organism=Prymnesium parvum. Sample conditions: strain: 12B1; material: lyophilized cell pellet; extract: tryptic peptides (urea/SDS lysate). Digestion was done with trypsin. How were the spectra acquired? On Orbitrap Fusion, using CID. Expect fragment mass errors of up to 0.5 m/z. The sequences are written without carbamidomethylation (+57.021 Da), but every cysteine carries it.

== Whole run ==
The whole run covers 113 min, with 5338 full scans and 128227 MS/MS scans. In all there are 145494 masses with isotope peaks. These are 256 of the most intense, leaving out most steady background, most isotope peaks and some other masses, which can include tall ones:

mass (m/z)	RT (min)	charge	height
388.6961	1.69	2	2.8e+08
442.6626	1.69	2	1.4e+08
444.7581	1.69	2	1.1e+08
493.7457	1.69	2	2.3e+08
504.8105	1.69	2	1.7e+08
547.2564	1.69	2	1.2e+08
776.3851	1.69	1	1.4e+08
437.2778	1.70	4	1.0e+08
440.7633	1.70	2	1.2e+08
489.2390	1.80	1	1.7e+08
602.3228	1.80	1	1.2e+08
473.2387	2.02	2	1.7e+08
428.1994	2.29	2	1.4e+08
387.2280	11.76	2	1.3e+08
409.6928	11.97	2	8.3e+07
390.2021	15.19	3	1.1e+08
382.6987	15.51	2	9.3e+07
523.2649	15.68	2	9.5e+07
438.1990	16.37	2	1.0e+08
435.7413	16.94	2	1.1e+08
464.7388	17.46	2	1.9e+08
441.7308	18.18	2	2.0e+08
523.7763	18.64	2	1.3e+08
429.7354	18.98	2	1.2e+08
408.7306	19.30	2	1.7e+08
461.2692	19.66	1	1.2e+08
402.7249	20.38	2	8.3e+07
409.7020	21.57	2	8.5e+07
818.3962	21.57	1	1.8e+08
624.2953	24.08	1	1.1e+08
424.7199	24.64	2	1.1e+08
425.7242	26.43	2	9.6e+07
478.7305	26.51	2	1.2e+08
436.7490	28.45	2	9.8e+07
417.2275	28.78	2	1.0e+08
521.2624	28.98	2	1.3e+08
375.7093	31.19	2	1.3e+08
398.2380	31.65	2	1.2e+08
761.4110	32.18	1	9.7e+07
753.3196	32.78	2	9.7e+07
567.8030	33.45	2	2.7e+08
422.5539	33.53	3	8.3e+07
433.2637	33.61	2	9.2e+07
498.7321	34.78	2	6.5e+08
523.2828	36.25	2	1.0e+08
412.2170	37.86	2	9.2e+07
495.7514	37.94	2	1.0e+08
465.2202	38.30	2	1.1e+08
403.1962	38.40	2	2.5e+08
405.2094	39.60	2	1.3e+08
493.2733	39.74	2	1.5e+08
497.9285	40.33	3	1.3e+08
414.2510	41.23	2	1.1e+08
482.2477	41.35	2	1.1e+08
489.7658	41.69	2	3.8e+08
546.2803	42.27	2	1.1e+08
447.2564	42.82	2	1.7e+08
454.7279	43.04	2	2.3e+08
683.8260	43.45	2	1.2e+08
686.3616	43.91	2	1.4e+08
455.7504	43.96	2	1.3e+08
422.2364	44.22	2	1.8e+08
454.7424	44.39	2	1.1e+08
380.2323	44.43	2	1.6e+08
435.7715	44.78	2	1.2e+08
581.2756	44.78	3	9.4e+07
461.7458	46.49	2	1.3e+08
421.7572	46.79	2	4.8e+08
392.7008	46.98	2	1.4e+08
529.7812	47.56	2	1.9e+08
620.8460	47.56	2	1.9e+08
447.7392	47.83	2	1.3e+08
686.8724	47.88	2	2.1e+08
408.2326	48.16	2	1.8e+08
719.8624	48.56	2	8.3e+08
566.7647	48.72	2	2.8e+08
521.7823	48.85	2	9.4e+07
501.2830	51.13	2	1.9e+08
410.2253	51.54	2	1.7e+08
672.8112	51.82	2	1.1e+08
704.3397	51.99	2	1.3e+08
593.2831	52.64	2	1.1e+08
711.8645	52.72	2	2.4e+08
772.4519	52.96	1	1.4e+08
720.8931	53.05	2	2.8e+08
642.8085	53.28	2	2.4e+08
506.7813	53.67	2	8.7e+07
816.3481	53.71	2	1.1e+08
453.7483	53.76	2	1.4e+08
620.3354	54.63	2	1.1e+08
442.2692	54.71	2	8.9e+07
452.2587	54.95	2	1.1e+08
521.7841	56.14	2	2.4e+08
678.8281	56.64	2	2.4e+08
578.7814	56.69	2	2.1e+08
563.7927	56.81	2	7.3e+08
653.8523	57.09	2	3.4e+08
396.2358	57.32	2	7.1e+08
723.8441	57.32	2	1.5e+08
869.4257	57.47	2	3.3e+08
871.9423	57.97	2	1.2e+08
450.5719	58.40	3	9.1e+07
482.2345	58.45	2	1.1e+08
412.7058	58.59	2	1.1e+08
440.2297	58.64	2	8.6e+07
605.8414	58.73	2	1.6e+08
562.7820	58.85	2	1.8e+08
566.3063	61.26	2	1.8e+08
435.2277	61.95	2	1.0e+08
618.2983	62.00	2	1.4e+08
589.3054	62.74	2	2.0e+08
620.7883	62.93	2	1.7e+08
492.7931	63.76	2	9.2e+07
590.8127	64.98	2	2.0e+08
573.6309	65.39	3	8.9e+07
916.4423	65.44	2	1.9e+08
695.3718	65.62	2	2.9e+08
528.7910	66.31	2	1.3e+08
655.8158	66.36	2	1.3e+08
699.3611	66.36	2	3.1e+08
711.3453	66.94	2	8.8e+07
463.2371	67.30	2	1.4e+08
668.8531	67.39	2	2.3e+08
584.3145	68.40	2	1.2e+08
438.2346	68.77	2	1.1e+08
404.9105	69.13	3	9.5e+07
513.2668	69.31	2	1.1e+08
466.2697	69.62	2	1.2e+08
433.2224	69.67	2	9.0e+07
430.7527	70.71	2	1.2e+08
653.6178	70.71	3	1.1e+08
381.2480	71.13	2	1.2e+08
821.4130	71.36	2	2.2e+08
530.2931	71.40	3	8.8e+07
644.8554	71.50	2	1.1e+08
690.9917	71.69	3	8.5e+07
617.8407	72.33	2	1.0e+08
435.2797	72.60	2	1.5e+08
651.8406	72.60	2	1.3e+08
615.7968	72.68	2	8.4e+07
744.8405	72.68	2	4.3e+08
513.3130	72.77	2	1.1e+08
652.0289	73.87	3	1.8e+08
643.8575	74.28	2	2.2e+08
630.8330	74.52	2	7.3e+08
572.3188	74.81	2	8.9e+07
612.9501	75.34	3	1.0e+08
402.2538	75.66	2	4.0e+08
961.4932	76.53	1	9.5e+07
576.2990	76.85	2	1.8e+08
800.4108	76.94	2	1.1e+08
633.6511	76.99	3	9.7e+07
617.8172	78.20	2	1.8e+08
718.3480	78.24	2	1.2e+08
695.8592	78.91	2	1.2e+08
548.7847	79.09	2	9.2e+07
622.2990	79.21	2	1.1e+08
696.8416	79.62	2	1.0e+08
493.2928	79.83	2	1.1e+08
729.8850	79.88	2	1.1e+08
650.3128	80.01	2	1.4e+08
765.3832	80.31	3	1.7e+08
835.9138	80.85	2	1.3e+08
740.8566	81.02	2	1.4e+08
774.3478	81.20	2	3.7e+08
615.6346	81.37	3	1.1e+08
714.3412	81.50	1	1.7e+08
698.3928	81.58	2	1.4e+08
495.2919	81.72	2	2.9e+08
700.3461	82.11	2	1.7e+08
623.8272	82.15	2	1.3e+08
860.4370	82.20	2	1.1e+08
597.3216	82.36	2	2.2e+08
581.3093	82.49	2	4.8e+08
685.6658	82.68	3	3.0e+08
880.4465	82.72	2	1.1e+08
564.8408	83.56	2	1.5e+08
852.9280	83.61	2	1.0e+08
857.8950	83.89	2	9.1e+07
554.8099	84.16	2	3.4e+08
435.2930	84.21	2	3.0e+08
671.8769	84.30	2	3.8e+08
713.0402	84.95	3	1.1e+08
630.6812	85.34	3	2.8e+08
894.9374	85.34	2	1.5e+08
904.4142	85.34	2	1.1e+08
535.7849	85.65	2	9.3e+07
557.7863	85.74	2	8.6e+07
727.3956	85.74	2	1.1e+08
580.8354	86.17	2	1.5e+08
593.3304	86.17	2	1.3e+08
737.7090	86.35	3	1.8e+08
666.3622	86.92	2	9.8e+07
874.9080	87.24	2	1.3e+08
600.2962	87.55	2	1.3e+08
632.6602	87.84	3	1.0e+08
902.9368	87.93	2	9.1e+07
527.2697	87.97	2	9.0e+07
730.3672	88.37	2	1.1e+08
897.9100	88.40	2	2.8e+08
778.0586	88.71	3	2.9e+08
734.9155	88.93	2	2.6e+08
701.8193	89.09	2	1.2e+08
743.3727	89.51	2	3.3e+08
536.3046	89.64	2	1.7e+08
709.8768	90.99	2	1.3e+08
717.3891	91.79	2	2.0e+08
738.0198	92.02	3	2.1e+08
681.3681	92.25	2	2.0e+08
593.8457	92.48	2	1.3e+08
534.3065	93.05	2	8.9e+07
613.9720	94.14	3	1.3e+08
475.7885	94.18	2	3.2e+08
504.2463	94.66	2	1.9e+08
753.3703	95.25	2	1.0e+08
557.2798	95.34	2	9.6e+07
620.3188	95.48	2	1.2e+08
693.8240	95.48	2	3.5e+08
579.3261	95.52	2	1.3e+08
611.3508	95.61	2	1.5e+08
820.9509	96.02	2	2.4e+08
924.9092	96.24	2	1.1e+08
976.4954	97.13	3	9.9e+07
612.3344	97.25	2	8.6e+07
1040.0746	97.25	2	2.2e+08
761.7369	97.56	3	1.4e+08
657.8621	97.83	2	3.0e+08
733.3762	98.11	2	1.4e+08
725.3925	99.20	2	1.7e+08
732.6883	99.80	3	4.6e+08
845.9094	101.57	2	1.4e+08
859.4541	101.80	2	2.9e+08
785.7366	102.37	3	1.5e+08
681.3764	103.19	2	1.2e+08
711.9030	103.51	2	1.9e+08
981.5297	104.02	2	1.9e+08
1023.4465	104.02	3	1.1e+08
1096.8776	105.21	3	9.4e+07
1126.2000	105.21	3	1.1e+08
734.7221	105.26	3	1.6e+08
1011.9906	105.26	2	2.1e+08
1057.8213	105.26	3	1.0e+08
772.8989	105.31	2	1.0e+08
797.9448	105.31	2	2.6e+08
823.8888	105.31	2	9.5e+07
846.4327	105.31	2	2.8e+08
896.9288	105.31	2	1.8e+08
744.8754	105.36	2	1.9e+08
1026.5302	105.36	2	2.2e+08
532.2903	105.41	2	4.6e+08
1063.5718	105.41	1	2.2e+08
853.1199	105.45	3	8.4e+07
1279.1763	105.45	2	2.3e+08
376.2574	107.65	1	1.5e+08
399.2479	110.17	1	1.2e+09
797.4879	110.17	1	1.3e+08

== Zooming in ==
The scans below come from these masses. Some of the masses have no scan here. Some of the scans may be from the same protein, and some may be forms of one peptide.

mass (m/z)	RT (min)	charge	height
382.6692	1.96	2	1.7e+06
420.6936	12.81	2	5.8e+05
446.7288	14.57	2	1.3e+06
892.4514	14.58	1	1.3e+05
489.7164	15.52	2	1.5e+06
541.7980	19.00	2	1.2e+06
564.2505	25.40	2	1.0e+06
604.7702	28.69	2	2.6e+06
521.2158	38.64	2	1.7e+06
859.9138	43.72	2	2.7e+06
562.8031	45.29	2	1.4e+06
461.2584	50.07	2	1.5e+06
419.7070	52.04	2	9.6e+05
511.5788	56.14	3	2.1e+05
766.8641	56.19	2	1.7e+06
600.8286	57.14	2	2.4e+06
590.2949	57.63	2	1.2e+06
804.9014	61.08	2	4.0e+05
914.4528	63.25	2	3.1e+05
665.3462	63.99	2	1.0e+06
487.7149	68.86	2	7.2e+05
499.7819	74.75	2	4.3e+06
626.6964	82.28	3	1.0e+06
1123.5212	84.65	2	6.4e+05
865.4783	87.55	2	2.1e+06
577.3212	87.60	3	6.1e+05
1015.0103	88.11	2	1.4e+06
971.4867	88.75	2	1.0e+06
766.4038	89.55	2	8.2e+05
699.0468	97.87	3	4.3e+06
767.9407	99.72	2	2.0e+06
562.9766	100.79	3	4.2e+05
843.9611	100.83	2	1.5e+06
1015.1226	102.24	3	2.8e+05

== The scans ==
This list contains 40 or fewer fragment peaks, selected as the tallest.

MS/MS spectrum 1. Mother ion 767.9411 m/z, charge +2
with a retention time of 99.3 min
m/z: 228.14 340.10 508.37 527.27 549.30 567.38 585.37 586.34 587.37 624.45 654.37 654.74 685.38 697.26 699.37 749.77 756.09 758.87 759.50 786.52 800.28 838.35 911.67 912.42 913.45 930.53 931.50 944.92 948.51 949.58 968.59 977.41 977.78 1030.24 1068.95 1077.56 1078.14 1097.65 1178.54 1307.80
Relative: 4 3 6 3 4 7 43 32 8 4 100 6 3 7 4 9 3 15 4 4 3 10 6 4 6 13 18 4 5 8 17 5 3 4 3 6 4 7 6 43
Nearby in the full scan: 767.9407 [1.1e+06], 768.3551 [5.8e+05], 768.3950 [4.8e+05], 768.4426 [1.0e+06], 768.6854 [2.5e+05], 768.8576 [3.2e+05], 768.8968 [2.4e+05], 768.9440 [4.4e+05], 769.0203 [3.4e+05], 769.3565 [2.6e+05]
Peptide call: VQPLEGPALIEAIGK (probable)
Fragment assignments:
ion	m/z
y13++	654.37
y13	1307.80
y10	968.59
p-H2O++	758.87
y11	1097.65
b5	567.38
y9	911.67
b2	228.14
b5-H2O	549.30
b6	624.45

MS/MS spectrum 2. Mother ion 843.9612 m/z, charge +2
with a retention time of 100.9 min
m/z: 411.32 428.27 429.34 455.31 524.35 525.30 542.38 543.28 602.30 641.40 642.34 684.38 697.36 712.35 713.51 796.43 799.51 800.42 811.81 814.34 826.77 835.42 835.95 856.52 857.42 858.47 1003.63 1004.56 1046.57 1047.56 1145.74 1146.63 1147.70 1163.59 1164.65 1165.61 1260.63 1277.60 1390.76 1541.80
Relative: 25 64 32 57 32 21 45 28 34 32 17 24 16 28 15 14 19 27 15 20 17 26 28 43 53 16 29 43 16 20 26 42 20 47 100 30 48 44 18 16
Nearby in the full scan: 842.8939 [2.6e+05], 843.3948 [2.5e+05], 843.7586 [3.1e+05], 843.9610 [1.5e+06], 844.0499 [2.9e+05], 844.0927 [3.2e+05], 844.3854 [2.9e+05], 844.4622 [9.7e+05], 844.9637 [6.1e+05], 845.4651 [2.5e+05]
Peptide call: TPVLLCFGSAVNPAIK (secure)
Fragment assignments:
ion	m/z
y4	428.27
y11	1163.59
y5	542.38
y9	856.52
b5	524.35
y6	641.40
y10	1003.63
y7	712.35
p-NH3++	835.95
b11	1145.74
b4	411.32
b6	684.38
y8	799.51
y6 13C	642.34
b10	1046.57
y7 13C	713.51

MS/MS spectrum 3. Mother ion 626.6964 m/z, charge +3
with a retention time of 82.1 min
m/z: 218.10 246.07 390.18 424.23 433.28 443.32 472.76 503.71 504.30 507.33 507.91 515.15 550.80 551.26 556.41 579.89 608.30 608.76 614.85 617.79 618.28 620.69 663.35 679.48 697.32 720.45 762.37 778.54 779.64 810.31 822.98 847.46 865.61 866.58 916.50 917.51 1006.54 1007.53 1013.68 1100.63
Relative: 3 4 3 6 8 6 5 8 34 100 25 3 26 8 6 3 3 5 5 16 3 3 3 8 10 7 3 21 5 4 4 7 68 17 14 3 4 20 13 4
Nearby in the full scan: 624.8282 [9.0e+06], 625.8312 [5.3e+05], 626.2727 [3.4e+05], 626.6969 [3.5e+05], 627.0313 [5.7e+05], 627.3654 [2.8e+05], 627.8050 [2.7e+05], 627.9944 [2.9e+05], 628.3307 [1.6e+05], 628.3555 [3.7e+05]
Peptide call: AGLKPVLVSPPVGGQLMSK (probable)
Fragment assignments:
ion	m/z
y10++	507.33
b9	865.61
y11++	550.80
b8	778.54
y9	916.50
y10	1013.68
b9++	433.28
b7	679.48
y7	720.45
b8 13C	779.64
b17++	822.98
y11	1100.63
b12++	579.89
y6	663.35
y9 13C	917.51

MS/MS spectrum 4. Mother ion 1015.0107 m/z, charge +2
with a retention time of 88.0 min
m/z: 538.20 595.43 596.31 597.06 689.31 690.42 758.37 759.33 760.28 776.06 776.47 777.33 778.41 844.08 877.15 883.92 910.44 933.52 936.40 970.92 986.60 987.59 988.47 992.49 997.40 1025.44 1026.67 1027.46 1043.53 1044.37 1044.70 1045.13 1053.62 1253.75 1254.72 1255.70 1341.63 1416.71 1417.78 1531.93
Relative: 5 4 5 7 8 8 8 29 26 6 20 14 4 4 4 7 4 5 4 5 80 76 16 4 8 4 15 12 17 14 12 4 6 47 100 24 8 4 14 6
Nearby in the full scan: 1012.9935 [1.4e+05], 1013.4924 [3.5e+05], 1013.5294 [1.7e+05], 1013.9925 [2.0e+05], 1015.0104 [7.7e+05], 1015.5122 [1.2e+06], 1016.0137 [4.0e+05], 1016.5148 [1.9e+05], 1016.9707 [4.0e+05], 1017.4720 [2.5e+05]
Peptide call: GVNVENYPGIPEASGGDIIK (probable)
Fragment assignments:
ion	m/z
y10	986.60
y13	1253.75
b7-NH3	759.33
b7	776.47
b10	1043.53
b10-NH3	1026.67
b10 13C	1044.37
y7	689.31
b7-H2O	758.37
b6-NH3	596.31
y14	1416.71
b10-H2O	1025.44
b6-H2O	595.43

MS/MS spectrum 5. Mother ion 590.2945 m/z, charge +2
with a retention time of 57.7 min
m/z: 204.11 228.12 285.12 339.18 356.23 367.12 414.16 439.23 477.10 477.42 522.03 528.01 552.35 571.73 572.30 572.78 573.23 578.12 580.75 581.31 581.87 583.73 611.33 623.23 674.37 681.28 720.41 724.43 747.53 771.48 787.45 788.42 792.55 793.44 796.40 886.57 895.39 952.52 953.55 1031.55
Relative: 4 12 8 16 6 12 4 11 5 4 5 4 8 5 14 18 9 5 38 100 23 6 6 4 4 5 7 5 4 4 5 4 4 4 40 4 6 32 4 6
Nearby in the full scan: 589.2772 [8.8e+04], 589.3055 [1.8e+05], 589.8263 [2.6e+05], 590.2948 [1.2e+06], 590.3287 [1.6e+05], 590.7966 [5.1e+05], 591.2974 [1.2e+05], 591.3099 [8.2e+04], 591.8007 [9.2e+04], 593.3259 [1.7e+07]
Peptide call: LNGVDEIYEK (secure)
Fragment assignments:
ion	m/z
p-H2O++	581.31
y6	796.40
y8	952.52
b2	228.12
b4-NH3	367.12
y3	439.23
b3	285.12
y4	552.35
y7	895.39
a4	356.23
b6-NH3	611.33
y5	681.28
b7-NH3	724.43
y8 13C	953.55
b8-H2O	886.57

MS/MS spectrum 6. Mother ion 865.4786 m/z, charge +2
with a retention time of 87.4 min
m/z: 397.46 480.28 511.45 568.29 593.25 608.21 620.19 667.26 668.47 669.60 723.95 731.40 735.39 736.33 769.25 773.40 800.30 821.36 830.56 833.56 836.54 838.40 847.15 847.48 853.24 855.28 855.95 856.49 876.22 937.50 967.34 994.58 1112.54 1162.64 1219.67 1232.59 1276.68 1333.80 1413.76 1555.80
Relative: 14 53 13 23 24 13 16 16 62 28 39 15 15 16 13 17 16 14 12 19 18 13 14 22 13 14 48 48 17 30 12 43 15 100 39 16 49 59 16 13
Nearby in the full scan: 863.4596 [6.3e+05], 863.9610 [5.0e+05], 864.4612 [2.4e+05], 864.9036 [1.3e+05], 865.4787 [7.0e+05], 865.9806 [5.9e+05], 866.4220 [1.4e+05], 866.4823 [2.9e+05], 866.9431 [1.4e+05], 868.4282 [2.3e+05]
Peptide call: LAVLGGGPAGTTAAIYAAR (secure)
Fragment assignments:
ion	m/z
y12	1162.64
y15	1333.80
y4	480.28
y14	1276.68
p-H2O++	856.49
y10	994.58
y16++	723.95
y13	1219.67
y9	937.50
y5	593.25
b7	568.29
y8	836.54
y17++	773.40
y15++	667.26
b16	1413.76
b9	736.33
y7	735.39
b18	1555.80
b6	511.45

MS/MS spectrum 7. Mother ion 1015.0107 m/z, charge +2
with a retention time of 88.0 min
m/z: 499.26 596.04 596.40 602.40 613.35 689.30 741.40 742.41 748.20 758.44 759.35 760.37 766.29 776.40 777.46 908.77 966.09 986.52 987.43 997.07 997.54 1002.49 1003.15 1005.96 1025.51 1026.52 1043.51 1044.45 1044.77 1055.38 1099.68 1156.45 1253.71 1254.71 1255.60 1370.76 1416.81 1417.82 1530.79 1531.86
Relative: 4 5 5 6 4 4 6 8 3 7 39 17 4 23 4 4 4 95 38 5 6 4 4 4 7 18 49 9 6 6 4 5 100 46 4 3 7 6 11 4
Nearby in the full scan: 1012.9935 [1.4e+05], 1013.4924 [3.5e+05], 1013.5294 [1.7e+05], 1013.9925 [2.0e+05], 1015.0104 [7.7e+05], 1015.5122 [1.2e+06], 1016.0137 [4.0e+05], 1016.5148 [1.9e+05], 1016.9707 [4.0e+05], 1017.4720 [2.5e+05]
The same precursor as scan 4 and at about the same time. Recurring here: scan 4's b7, b10, y7, y10, y13 and y14.
Peptide call: GVNVENYPGIPEASGGDIIK (probable)
Fragment assignments:
ion	m/z
y13	1253.71
y10	986.52
b10	1043.51
y13 13C	1254.71
b7-NH3	759.35
y10 13C	987.43
b7	776.40
b10-NH3	1026.52
y15	1530.79
b10 13C	1044.45
y8-H2O	742.41
b10-H2O	1025.51
y14	1416.81
b7-H2O	758.44
y6	602.40
y14 13C	1417.82
b6-NH3	596.40
b6	613.35
p-H2O++	1005.96
y15 13C	1531.86
b5	499.26
y11	1099.68
y7	689.30
b7 13C	777.46

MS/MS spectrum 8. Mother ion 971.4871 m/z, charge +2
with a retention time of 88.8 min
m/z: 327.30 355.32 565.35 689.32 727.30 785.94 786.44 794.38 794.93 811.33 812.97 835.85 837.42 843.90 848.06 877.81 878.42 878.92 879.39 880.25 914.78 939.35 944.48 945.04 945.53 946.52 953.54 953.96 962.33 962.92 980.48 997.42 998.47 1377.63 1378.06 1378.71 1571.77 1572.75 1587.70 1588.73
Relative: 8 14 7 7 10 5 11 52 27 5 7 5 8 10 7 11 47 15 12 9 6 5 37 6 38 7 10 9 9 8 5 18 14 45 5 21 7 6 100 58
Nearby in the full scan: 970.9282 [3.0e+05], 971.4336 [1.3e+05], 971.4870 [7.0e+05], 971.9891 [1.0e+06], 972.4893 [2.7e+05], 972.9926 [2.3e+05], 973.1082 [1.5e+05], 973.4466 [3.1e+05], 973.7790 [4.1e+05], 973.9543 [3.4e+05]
Peptide call: ALAVPLPTNLDTESESER (probable)
Fragment assignments:
ion	m/z
y14	1587.70
y14 13C	1588.73
y14++	794.38
y12	1377.63
b4	355.32
y15++	843.90
p-H2O++	962.33
a4	327.30
y7	837.42
y12++	689.32
b6	565.35

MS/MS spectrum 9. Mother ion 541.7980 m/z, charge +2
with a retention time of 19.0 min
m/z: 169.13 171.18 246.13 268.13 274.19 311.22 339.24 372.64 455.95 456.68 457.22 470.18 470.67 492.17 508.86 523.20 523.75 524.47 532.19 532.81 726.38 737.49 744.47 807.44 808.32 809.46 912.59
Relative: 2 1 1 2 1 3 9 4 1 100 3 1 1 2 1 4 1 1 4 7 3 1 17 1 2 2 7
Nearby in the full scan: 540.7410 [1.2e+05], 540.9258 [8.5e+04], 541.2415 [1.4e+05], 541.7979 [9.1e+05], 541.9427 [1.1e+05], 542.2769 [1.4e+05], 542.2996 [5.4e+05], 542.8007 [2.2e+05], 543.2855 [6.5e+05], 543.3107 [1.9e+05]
Peptide call: VAPAPTAAQTR (secure)
Fragment assignments:
ion	m/z
y9++	456.68
y7	744.47
b4	339.24
p-H2O++	532.81
y9	912.59
y7++	372.64
a4	311.22
y7-H2O	726.38
b3	268.13
b9	807.44
b2	171.18

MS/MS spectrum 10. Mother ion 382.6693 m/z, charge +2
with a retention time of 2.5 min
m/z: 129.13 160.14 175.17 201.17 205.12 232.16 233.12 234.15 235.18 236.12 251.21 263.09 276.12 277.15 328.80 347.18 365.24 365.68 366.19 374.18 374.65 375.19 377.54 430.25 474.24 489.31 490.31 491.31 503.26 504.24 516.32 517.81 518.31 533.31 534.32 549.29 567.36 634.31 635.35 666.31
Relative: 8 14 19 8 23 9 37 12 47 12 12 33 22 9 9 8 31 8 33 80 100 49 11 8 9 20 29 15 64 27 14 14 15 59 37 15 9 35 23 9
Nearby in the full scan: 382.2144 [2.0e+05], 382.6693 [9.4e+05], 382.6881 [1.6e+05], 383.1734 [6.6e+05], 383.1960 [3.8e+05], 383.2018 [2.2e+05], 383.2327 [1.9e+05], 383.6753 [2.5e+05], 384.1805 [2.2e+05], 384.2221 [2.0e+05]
Peptide call: no confident match

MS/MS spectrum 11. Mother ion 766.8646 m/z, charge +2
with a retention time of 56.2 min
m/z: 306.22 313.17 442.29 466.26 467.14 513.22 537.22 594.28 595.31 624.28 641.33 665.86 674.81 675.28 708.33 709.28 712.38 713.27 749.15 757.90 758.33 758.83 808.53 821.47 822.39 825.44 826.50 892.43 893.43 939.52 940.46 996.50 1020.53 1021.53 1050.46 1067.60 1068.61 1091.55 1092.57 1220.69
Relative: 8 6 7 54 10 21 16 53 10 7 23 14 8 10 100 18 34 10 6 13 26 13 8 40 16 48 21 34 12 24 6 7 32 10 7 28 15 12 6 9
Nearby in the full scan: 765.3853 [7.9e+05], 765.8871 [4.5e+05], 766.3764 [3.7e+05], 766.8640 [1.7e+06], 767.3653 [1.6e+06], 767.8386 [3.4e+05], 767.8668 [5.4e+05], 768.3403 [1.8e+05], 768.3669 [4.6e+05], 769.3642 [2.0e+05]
Peptide call: ALQEAQAINGACMR (secure)
Fragment assignments:
ion	m/z
y6	708.33
y3	466.26
y5	594.28
b8	825.44
y7	821.47
y8	892.43
b7	712.38
y9	1020.53
b11	1067.60
b9	939.52
b6	641.33
b8 13C	826.50
b5	513.22
y6 13C	709.28
y7 13C	822.39
y4	537.22
b11 13C	1068.61
y12-H2O++	665.86
p-H2O++	757.90
y8 13C	893.43
y10	1091.55
y3 13C	467.14
b7 13C	713.27
y5 13C	595.31
y9 13C	1021.53
y11	1220.69
y12++	674.81
y2	306.22
b8-NH3	808.53
b4	442.29
b11-NH3	1050.46
b6-NH3	624.28
b10	996.50
b3	313.17
y10 13C	1092.57
b9 13C	940.46

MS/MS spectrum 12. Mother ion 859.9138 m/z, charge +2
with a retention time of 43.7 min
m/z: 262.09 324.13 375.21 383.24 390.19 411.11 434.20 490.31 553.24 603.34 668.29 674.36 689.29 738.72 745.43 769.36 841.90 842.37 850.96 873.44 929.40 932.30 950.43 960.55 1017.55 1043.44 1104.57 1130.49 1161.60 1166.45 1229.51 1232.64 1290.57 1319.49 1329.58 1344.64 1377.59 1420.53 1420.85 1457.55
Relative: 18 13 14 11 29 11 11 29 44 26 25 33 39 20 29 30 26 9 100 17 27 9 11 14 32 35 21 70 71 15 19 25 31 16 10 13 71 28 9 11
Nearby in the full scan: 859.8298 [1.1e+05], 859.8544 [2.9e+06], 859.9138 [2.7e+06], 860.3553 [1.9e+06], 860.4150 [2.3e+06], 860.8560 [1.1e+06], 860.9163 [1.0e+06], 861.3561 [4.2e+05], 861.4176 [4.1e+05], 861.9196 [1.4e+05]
Peptide call: QAVTSAGSGSQAALDAER (secure)
Fragment assignments:
ion	m/z
p-H2O++	850.96
y12	1161.60
y11++	553.24
y6	674.36
y10	1017.55
y7	745.43
y4	490.31
y5	603.34
y13	1232.64
y11	1104.57
b14	1229.51
y8	873.44
y9	960.55
y3	375.21
b15	1344.64
b4-NH3	383.24
y15	1420.85

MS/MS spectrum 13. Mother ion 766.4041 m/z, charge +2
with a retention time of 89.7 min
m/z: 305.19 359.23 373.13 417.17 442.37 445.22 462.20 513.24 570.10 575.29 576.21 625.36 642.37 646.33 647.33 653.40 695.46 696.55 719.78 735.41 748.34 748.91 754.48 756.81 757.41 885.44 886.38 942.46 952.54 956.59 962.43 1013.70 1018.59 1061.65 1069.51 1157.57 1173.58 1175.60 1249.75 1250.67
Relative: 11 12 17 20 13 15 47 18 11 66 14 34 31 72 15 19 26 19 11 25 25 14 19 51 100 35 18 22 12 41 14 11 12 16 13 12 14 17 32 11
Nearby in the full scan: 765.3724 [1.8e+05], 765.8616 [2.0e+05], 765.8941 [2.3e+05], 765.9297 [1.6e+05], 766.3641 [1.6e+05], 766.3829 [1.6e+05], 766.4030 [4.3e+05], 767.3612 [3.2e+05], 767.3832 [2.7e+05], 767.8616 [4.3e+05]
Peptide call: VEGANVNLGGFVIDK (probable)
Fragment assignments:
ion	m/z
p-H2O++	757.41
y7	735.41
y11	1175.60
y10	1061.65
y9	962.43
b12	1157.57
b6	570.10

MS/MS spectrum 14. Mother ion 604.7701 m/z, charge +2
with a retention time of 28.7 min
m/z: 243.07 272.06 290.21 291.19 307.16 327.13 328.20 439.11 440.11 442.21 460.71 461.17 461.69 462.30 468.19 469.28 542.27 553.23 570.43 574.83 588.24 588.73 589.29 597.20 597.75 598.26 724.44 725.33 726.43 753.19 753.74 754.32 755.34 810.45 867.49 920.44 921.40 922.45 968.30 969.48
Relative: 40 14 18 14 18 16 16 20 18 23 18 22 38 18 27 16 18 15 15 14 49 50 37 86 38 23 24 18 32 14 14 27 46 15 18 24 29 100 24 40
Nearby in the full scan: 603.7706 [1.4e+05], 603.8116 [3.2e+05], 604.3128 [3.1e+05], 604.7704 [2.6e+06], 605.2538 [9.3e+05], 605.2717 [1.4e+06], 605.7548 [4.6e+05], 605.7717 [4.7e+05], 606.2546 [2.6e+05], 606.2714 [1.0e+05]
Peptide call: no confident match

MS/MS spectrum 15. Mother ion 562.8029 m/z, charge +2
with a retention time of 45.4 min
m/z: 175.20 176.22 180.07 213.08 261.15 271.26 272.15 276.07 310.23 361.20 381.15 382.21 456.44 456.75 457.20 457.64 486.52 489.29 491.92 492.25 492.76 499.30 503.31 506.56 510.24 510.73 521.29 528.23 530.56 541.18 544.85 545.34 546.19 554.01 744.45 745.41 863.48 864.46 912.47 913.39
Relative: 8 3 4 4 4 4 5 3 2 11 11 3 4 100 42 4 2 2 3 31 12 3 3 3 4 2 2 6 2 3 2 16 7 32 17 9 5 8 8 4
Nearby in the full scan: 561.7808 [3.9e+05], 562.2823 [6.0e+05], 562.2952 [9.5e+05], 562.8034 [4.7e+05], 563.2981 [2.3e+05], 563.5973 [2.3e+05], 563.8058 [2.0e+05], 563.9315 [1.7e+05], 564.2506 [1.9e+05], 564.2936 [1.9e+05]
Compared with scan 9, the neutral mass is about 42.01 Da heavier. Shared peaks include scan 9's y7, y9 and y9++. Moved by the same mass: that scan's b2 to 213.08, b3 to 310.23, b4 to 381.15.
Peptide call: [+42.0106]-VAPAPTAAQTR (secure)
Fragment assignments:
ion	m/z
y9++	456.75
p-H2O++	554.01
y10++	492.25
y7	744.45
b4	381.15
y7 13C	745.41
y1	175.20
y9	912.47
y5-H2O	528.23
y9 13C	913.39
b2	213.08
b4 13C	382.21
y2	276.07
b3	310.23

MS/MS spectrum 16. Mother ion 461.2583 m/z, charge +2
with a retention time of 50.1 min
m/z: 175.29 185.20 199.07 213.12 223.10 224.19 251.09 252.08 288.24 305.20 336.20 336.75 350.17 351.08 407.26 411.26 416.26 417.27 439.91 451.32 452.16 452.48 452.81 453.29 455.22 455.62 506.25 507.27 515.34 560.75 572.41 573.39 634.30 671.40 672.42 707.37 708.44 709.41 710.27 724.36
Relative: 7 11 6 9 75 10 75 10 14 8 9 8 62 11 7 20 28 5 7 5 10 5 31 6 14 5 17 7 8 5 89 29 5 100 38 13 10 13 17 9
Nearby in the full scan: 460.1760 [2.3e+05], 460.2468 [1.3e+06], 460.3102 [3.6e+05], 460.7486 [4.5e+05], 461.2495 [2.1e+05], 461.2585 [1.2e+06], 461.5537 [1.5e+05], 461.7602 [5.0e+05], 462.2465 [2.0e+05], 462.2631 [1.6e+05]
Peptide call: SYVGVQIR (secure)
Fragment assignments:
ion	m/z
y6	671.40
y5	572.41
a2	223.10
b2	251.09
b3	350.17
y6 13C	672.42
y5 13C	573.39
y3	416.26
b5	506.25
y2	288.24
b3 13C	351.08
p-H2O++	452.16
y6++	336.20
y4	515.34
b5 13C	507.27
b4	407.26
y1	175.29
b6	634.30
y3 13C	417.27

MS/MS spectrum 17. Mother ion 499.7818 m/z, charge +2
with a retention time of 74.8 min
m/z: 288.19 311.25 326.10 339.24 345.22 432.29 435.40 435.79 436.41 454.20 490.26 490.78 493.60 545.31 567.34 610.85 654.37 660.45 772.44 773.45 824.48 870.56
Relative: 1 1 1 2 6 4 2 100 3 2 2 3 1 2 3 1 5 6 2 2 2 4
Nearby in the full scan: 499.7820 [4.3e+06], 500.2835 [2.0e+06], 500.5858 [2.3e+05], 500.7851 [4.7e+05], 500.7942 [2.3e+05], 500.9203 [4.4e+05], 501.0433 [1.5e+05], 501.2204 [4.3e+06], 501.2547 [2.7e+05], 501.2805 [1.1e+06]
Peptide call: GAPIDLSGLR (secure)
Fragment assignments:
ion	m/z
y8++	435.79
y3	345.22
y6	660.45
b7	654.37
y4	432.29
y8	870.56
b6	567.34
p-H2O++	490.78
y5	545.31
b9	824.48
b4	339.24
y2	288.19

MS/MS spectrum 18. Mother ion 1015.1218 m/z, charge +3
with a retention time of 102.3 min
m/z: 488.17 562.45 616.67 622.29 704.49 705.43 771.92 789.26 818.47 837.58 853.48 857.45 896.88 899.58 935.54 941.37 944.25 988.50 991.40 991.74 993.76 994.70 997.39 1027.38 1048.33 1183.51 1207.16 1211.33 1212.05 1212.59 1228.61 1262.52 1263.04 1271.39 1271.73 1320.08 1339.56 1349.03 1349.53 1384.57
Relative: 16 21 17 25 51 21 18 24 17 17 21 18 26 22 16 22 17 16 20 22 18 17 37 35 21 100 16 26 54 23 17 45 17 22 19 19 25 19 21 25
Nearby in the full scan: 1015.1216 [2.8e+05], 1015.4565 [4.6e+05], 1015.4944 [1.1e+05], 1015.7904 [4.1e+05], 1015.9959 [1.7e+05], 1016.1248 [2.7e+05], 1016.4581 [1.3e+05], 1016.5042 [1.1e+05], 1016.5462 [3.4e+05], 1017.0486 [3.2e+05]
Peptide call: AYNGDTGPNTGGM[+15.9949]GAYSCADHLLPFLTAR (probable)
Fragment assignments:
ion	m/z
y22++	1183.51
y23++	1212.05
y6	704.49
y24++	1262.52
y19++	1027.38
y16++	896.88
b6	622.29
y22+++	789.26
y28+++	991.74
y6 13C	705.43
b26++	1349.53
b11 or b21-H2O++	1048.33
b10	991.40
y25++	1320.08

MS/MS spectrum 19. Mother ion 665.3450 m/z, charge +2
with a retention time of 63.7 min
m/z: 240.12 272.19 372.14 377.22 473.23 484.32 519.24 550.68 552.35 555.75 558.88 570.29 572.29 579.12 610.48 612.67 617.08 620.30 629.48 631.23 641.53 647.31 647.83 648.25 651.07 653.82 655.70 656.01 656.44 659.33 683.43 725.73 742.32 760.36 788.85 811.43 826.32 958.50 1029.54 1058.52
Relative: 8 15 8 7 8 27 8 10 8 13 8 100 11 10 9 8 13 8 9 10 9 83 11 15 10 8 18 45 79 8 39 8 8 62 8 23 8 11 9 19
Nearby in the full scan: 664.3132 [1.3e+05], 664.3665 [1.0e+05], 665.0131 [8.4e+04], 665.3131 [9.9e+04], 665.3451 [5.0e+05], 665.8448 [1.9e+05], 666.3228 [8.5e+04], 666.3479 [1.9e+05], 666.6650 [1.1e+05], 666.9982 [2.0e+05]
Peptide call: ATQAFQLPSNPR (secure)
Fragment assignments:
ion	m/z
y5	570.29
b6	647.31
p-H2O++	656.44
b7	760.36
y6	683.43
y7	811.43
b10	1058.52
y2	272.19
y8	958.50
y9	1029.54
b4	372.14
y4	473.23
b5	519.24
y5-H2O	552.35
b7-H2O	742.32

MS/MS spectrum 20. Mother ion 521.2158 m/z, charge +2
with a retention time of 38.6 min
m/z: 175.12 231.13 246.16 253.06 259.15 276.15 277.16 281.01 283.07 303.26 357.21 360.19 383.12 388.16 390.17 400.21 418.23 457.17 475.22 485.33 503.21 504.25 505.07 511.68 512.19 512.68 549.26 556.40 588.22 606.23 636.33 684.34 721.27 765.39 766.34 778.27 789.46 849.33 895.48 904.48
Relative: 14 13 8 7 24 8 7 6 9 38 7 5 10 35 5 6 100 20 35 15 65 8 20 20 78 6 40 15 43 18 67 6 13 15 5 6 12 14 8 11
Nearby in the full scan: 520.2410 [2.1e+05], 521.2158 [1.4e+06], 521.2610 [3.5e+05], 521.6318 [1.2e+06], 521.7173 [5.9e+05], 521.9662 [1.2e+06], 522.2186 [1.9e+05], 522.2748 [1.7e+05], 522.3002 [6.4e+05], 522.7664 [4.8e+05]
Peptide call: EFESMDGAR (secure)
Fragment assignments:
ion	m/z
y4	418.23
p-H2O++	512.19
y6	636.33
y5	549.26
y3	303.26
b3-H2O	388.16
b4-H2O	475.22
b2-H2O	259.15
b5-H2O	606.23
y7	765.39
b8-H2O	849.33
y1	175.12
b6-H2O	721.27
y7++	383.12
y2	246.16
y8-NH3	895.48
b2	277.16
y4-H2O	400.21
b7-H2O	778.27
y7 13C	766.34

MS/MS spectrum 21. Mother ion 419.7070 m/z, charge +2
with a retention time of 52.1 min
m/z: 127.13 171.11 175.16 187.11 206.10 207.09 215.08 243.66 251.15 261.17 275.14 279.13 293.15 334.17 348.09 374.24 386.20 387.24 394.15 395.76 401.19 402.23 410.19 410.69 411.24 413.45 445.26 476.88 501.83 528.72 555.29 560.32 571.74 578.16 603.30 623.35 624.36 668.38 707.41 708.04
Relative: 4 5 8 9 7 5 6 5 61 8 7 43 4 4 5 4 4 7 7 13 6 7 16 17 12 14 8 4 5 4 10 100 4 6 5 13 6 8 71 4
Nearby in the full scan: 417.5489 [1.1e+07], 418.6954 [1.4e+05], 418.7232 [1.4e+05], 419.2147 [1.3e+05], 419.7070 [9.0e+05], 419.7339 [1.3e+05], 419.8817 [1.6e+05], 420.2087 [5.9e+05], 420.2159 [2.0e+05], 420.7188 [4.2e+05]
Peptide call: MFDALNK (secure)
Fragment assignments:
ion	m/z
y5	560.32
y6	707.41
a2	251.15
b2	279.13
p-H2O++	410.69
y2	261.17
y4	445.26
b3	394.15
b5	578.16
y3	374.24

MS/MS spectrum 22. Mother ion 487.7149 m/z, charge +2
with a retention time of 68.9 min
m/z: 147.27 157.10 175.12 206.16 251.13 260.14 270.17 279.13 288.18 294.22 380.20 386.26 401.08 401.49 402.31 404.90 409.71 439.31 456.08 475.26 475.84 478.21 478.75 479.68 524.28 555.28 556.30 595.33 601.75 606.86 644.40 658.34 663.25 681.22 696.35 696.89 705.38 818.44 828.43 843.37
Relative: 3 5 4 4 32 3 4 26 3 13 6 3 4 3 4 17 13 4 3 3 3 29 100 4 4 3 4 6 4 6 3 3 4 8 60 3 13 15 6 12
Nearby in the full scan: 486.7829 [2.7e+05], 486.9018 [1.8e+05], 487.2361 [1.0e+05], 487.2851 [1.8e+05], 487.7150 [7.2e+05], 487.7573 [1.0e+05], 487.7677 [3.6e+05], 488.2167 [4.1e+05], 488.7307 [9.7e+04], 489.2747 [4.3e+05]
Peptide call: MFTADDFK (secure)
Fragment assignments:
ion	m/z
p-H2O++	478.75
y6	696.35
a2	251.13
b2	279.13
y2	294.22
y7	843.37
b6	681.22
y5	595.33
b7	828.43
b3	380.20
b6-H2O	663.25
y4	524.28
y1	147.27

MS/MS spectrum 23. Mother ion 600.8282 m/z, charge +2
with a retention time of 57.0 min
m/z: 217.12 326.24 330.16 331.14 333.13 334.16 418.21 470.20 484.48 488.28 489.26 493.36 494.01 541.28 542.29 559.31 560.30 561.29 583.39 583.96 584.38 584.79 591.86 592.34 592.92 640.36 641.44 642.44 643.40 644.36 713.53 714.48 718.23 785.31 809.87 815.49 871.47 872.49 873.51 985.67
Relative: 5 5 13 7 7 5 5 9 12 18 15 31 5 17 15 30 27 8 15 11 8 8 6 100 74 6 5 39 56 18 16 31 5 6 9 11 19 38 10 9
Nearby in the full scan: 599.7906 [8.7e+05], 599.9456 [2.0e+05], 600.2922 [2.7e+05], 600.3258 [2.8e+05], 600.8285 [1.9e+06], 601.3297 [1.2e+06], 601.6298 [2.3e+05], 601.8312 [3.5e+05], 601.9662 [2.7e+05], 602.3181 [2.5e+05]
Peptide call: TDIGTAPLVASR (probable)
Fragment assignments:
ion	m/z
y6	642.44
b6	559.31
y9	871.47
b5	488.28
b6-H2O	541.28
y7	713.53
b3	330.16
b5-H2O	470.20
y3	333.13
p-H2O++	591.86
b2	217.12

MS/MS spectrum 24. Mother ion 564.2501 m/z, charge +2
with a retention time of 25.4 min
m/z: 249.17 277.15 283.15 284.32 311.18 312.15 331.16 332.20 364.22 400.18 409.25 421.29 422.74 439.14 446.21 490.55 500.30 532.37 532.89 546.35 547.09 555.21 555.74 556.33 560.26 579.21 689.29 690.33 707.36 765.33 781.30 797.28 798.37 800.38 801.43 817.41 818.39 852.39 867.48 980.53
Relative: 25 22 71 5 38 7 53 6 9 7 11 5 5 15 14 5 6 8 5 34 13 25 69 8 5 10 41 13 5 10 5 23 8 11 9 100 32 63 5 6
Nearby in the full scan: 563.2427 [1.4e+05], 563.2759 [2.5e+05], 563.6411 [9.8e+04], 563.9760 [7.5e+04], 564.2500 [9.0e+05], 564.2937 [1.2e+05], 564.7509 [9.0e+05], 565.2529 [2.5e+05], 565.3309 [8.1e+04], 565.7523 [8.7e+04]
Peptide call: FYQENDPSK (secure)
Fragment assignments:
ion	m/z
y7	817.41
a2	283.15
y3	331.16
y6	689.29
b2	311.18
y7 13C	818.39
p-H2O++	555.21
b6	797.28
b3	439.14
y4	446.21
y6 13C	690.33
y7-NH3	800.38
y7++	409.25
b6 13C	798.37
y7-H2O++	400.18
y8	980.53
y5	560.26
b3-H2O	421.29

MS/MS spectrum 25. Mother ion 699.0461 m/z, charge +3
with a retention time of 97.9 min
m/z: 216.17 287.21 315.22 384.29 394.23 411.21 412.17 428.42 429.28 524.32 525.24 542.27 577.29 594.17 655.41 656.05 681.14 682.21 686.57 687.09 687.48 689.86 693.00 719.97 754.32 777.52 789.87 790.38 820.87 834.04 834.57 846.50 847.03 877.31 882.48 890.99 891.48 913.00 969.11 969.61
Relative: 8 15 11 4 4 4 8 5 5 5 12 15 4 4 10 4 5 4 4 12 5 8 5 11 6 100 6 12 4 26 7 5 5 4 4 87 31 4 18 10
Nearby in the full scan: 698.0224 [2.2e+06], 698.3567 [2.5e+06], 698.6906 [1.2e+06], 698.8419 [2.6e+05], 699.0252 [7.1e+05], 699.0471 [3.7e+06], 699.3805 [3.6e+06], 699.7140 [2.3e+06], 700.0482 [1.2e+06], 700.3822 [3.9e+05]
Peptide call: SAGVNIDEGNALVDAIKPLAK (probable)
Fragment assignments:
ion	m/z
y15++	777.52
y17++	890.99
y16++	834.04
y19++	969.11
a4	287.21
b6	542.27
b6-NH3	525.24
b4	315.22
y14++	719.97
y13++	655.41
b3	216.17
b5-NH3	412.17
b6-H2O	524.32
b5	429.28

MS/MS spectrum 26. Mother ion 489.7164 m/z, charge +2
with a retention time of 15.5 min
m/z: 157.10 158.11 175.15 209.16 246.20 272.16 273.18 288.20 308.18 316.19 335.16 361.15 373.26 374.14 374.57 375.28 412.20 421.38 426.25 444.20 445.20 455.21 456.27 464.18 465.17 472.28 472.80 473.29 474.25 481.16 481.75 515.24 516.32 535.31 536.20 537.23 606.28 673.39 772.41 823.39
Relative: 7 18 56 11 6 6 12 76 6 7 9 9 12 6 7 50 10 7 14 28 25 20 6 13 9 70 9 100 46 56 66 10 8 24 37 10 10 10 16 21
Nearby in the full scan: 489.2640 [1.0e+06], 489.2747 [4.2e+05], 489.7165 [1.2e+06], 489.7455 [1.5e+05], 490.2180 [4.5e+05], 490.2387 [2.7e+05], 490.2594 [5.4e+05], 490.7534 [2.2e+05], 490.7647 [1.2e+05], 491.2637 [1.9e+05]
Peptide call: GVDTAAECR (secure)
Fragment assignments:
ion	m/z
y1	175.15
p-H2O++	481.16
b5	444.20
y4	535.31
y1-NH3	158.11
b5-H2O	426.25
y3	464.18
b4	373.26
b6	515.24
y5	606.28
y2	335.16
b3	272.16

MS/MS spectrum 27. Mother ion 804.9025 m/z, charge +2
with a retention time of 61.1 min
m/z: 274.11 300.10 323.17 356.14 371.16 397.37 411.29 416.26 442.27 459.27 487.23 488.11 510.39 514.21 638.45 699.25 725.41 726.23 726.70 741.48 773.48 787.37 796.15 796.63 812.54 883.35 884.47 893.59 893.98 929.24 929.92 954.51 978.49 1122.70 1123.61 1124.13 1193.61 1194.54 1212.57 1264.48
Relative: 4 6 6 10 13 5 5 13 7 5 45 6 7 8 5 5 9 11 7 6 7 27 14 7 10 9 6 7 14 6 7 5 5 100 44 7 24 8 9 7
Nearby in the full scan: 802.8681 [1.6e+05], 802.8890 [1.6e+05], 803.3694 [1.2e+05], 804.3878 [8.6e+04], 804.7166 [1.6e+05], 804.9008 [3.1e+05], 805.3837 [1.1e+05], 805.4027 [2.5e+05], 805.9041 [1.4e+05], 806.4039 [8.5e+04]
Peptide call: AMAAAAPAAASSGALSYK (secure)
Fragment assignments:
ion	m/z
y12	1122.70
b6	487.23
y12 13C	1123.61
y13	1193.61
p-H2O++	796.15
b5	416.26
b9	726.23
y8	812.54
y9	883.35
b15	1212.57
y7	725.41
y4	510.39
y9++	442.27
y14	1264.48
b6 13C	488.11
a6	459.27
y6	638.45
y3	397.37
y10	954.51
b3	274.11

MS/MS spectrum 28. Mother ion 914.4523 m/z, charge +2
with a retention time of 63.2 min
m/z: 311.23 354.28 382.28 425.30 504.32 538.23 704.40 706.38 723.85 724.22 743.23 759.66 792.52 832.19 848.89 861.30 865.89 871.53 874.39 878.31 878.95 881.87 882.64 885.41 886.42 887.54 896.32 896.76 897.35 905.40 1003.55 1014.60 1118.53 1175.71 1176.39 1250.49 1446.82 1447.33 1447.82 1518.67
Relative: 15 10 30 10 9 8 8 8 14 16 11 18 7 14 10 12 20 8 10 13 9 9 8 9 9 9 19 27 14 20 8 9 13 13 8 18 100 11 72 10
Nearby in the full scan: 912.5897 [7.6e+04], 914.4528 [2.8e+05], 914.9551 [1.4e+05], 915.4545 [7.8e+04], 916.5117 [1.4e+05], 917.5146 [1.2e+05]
Peptide call: APAAAPSSGGEVETVVETR (probable)
Fragment assignments:
ion	m/z
y14	1446.82
b5	382.28
p-H2O++	905.40
b11	896.32
y15++	759.66
y14++	724.22
b4	311.23
y11	1175.71
y10	1118.53
a5	354.28
y4	504.32
y18++	878.95
a7	538.23
y6	704.40

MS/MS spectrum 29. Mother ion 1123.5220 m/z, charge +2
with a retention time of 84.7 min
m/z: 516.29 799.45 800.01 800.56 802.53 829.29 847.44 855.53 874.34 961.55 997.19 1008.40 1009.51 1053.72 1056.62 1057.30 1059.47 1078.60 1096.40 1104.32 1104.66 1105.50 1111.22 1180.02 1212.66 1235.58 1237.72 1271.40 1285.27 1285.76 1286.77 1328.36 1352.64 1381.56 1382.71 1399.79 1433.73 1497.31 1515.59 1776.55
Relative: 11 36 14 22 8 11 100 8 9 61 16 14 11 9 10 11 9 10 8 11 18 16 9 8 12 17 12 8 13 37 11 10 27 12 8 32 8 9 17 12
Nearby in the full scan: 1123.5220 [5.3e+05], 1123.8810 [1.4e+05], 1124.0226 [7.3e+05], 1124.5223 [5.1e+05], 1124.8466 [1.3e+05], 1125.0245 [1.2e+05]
Peptide call: ILAATTCYDIYNPSGECVAK (probable)
Fragment assignments:
ion	m/z
y8	847.44
y9	961.55
b11	1285.76
b12	1399.79
y12	1352.64
b10-H2O	1104.66
y13	1515.59
b12-H2O	1381.56
y15	1776.55
y11	1237.72
y8-H2O or y14-H2O++	829.29
b11 13C	1286.77

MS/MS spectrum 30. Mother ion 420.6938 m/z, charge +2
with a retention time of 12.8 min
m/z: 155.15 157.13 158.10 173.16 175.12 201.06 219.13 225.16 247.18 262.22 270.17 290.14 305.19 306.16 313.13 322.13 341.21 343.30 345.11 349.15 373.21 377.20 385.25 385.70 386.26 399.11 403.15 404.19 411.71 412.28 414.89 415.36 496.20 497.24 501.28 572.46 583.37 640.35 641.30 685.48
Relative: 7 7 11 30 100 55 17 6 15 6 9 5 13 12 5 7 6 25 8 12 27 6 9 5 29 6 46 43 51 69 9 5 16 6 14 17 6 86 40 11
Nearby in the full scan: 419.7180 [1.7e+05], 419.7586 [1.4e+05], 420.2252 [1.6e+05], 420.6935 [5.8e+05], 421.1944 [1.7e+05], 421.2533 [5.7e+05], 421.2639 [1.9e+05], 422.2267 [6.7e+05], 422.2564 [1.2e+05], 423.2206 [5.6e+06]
Peptide call: AEGSFSSR (secure)
Fragment assignments:
ion	m/z
y1	175.12
y6	640.35
b2	201.06
p-H2O++	411.71
y6 13C	641.30
a2	173.16
y4	496.20
y3	349.15
y1-NH3	158.10
y7++	385.25
b4	345.11
y1-H2O	157.13
y2	262.22
y4 13C	497.24
y5	583.37

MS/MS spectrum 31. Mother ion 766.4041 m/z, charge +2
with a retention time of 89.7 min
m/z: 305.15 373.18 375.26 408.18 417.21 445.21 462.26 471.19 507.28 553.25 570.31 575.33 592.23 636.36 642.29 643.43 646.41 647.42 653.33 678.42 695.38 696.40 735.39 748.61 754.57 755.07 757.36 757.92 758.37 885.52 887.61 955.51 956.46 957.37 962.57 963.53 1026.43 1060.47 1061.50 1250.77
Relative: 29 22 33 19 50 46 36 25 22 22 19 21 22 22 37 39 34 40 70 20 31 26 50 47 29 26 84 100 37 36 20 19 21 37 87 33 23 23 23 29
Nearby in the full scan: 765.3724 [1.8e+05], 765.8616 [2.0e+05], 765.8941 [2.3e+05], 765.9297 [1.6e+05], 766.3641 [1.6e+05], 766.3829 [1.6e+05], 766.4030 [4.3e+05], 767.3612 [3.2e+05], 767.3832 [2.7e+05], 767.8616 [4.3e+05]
The same precursor as scan 13 and at about the same time. The peaks in common include scan 13's b6, y7 and y9.
Peptide call: VEGANVNLGGFVIDK (probable)
Fragment assignments:
ion	m/z
y9	962.57
p-H2O++	757.36
y7	735.39
y9 13C	963.53
y3	375.26
b5	471.19
b6-NH3	553.25
y6	678.42
b6	570.31

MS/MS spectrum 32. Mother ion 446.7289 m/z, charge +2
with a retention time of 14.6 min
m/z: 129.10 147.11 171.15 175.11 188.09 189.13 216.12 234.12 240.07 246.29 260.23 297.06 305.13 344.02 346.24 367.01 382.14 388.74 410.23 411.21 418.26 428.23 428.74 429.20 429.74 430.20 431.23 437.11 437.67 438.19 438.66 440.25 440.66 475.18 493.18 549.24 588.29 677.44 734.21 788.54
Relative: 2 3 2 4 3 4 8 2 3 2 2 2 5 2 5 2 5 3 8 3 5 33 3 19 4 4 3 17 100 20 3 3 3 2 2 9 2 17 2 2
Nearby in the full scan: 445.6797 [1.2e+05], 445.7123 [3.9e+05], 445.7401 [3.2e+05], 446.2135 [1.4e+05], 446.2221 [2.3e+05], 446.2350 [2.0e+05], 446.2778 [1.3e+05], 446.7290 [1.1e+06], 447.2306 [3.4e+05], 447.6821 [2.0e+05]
Peptide call: NTQMIASK (secure)
Fragment assignments:
ion	m/z
p-H2O++	437.67
y6	677.44
y5	549.24
y3	305.13
y4	418.26
y1	147.11
a2	188.09
b4	475.18
y2	234.12
b3	344.02
b5	588.29
y1-H2O	129.10

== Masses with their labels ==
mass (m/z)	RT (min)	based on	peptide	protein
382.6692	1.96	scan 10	not assigned	-
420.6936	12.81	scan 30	AEGSFSSR	Phospholipid scramblase (A0AB34J527)
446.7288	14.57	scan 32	NTQMIASK	Thioredoxin domain-containing protein (A0AB34JXH3)
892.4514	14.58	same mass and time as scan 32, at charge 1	NTQMIASK	Thioredoxin domain-containing protein (A0AB34JXH3)
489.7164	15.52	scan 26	GVDTAAECR	Thioredoxin domain-containing protein (A0AB34JXH3)
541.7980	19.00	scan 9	VAPAPTAAQTR	ATP-grasp domain-containing protein (A0AB34JWF2)
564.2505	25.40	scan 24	FYQENDPSK	Thioredoxin domain-containing protein (A0AB34JXH3)
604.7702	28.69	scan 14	not assigned	-
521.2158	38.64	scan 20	EFESMDGAR	ATP-grasp domain-containing protein (A0AB34JWF2)
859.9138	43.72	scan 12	QAVTSAGSGSQAALDAER	Thioredoxin domain-containing protein (A0AB34JXH3)
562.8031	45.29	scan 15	[+42.0106]-VAPAPTAAQTR	ATP-grasp domain-containing protein (A0AB34JWF2)
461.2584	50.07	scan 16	SYVGVQIR	Thioredoxin domain-containing protein (A0AB34JXH3)
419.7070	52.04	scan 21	MFDALNK	ARMET C-terminal domain-containing protein (A0AB34IID2)
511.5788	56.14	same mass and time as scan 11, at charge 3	ALQEAQAINGACMR	ATP-grasp domain-containing protein (A0AB34JWF2)
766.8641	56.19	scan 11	ALQEAQAINGACMR	ATP-grasp domain-containing protein (A0AB34JWF2)
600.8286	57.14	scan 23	TDIGTAPLVASR	ATP-grasp domain-containing protein (A0AB34JWF2)
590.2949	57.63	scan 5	LNGVDEIYEK	Thioredoxin domain-containing protein (A0AB34JXH3)
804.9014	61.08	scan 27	AMAAAAPAAASSGALSYK	ATP-grasp domain-containing protein (A0AB34JWF2)
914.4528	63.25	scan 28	APAAAPSSGGEVETVVETR	EF-hand domain-containing protein (A0AB34KAX5)
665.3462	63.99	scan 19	ATQAFQLPSNPR	SecA DEAD-like N-terminal domain-containing protein (A0AB34K7A2)
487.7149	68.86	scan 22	MFTADDFK	ARMET C-terminal domain-containing protein (A0AB34IID2)
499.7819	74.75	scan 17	GAPIDLSGLR	ATP-grasp domain-containing protein (A0AB34JWF2)
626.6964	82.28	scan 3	AGLKPVLVSPPVGGQLMSK	Thioredoxin domain-containing protein (A0AB34JXH3)
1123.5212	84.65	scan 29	ILAATTCYDIYNPSGECVAK	Phospholipid scramblase (A0AB34J527)
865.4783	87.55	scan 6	LAVLGGGPAGTTAAIYAAR	Thioredoxin domain-containing protein (A0AB34JXH3)
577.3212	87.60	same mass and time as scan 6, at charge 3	LAVLGGGPAGTTAAIYAAR	Thioredoxin domain-containing protein (A0AB34JXH3)
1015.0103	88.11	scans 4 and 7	GVNVENYPGIPEASGGDIIK	Thioredoxin domain-containing protein (A0AB34JXH3)
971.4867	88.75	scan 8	ALAVPLPTNLDTESESER	EF-hand domain-containing protein (A0AB34KAX5)
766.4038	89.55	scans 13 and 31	VEGANVNLGGFVIDK	Phospholipid scramblase (A0AB34J527)
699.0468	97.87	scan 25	SAGVNIDEGNALVDAIKPLAK	ATP-grasp domain-containing protein (A0AB34JWF2)
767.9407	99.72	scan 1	VQPLEGPALIEAIGK	ATP-grasp domain-containing protein (A0AB34JWF2)
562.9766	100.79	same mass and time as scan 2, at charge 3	TPVLLCFGSAVNPAIK	ATP-grasp domain-containing protein (A0AB34JWF2)
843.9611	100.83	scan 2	TPVLLCFGSAVNPAIK	ATP-grasp domain-containing protein (A0AB34JWF2)
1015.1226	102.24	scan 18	AYNGDTGPNTGGM[+15.9949]GAYSCADHLLPFLTAR	ATP-grasp domain-containing protein (A0AB34JWF2)

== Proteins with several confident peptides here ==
- Scans 1, 2, 9, 11, 15, 17, 18, 20, 23, 25 and 27: 10 peptides of ATP-grasp domain-containing protein (AB1Y20_020128, A0AB34JWF2). These scans cover residues 2-12, 35-50, 138-146, 228-270, 363-372, 428-439, 626-640 and 647-685 of its 1018 residues.
- Scans 3, 4, 5, 6, 7, 12, 16, 24, 26 and 32: 9 peptides of Thioredoxin domain-containing protein (AB1Y20_015112, A0AB34JXH3). These scans cover residues 103-110, 138-145, 161-179, 269-326, 549-566 and 608-616 of its 632 residues.
- Scans 8 and 28: 2 peptides of EF-hand domain-containing protein (AB1Y20_000849, A0AB34KAX5). These scans cover residues 539-557 and 608-625 of its 705 residues.
- Scans 13, 29, 30 and 31: 3 peptides of Phospholipid scramblase (AB1Y20_006117, A0AB34J527). These scans cover residues 98-112, 130-149 and 177-184 of its 248 residues.
- Scans 21 and 22: 2 peptides of ARMET C-terminal domain-containing protein (AB1Y20_011769, A0AB34IID2). These scans cover residues 96-103 and 162-168 of its 190 residues.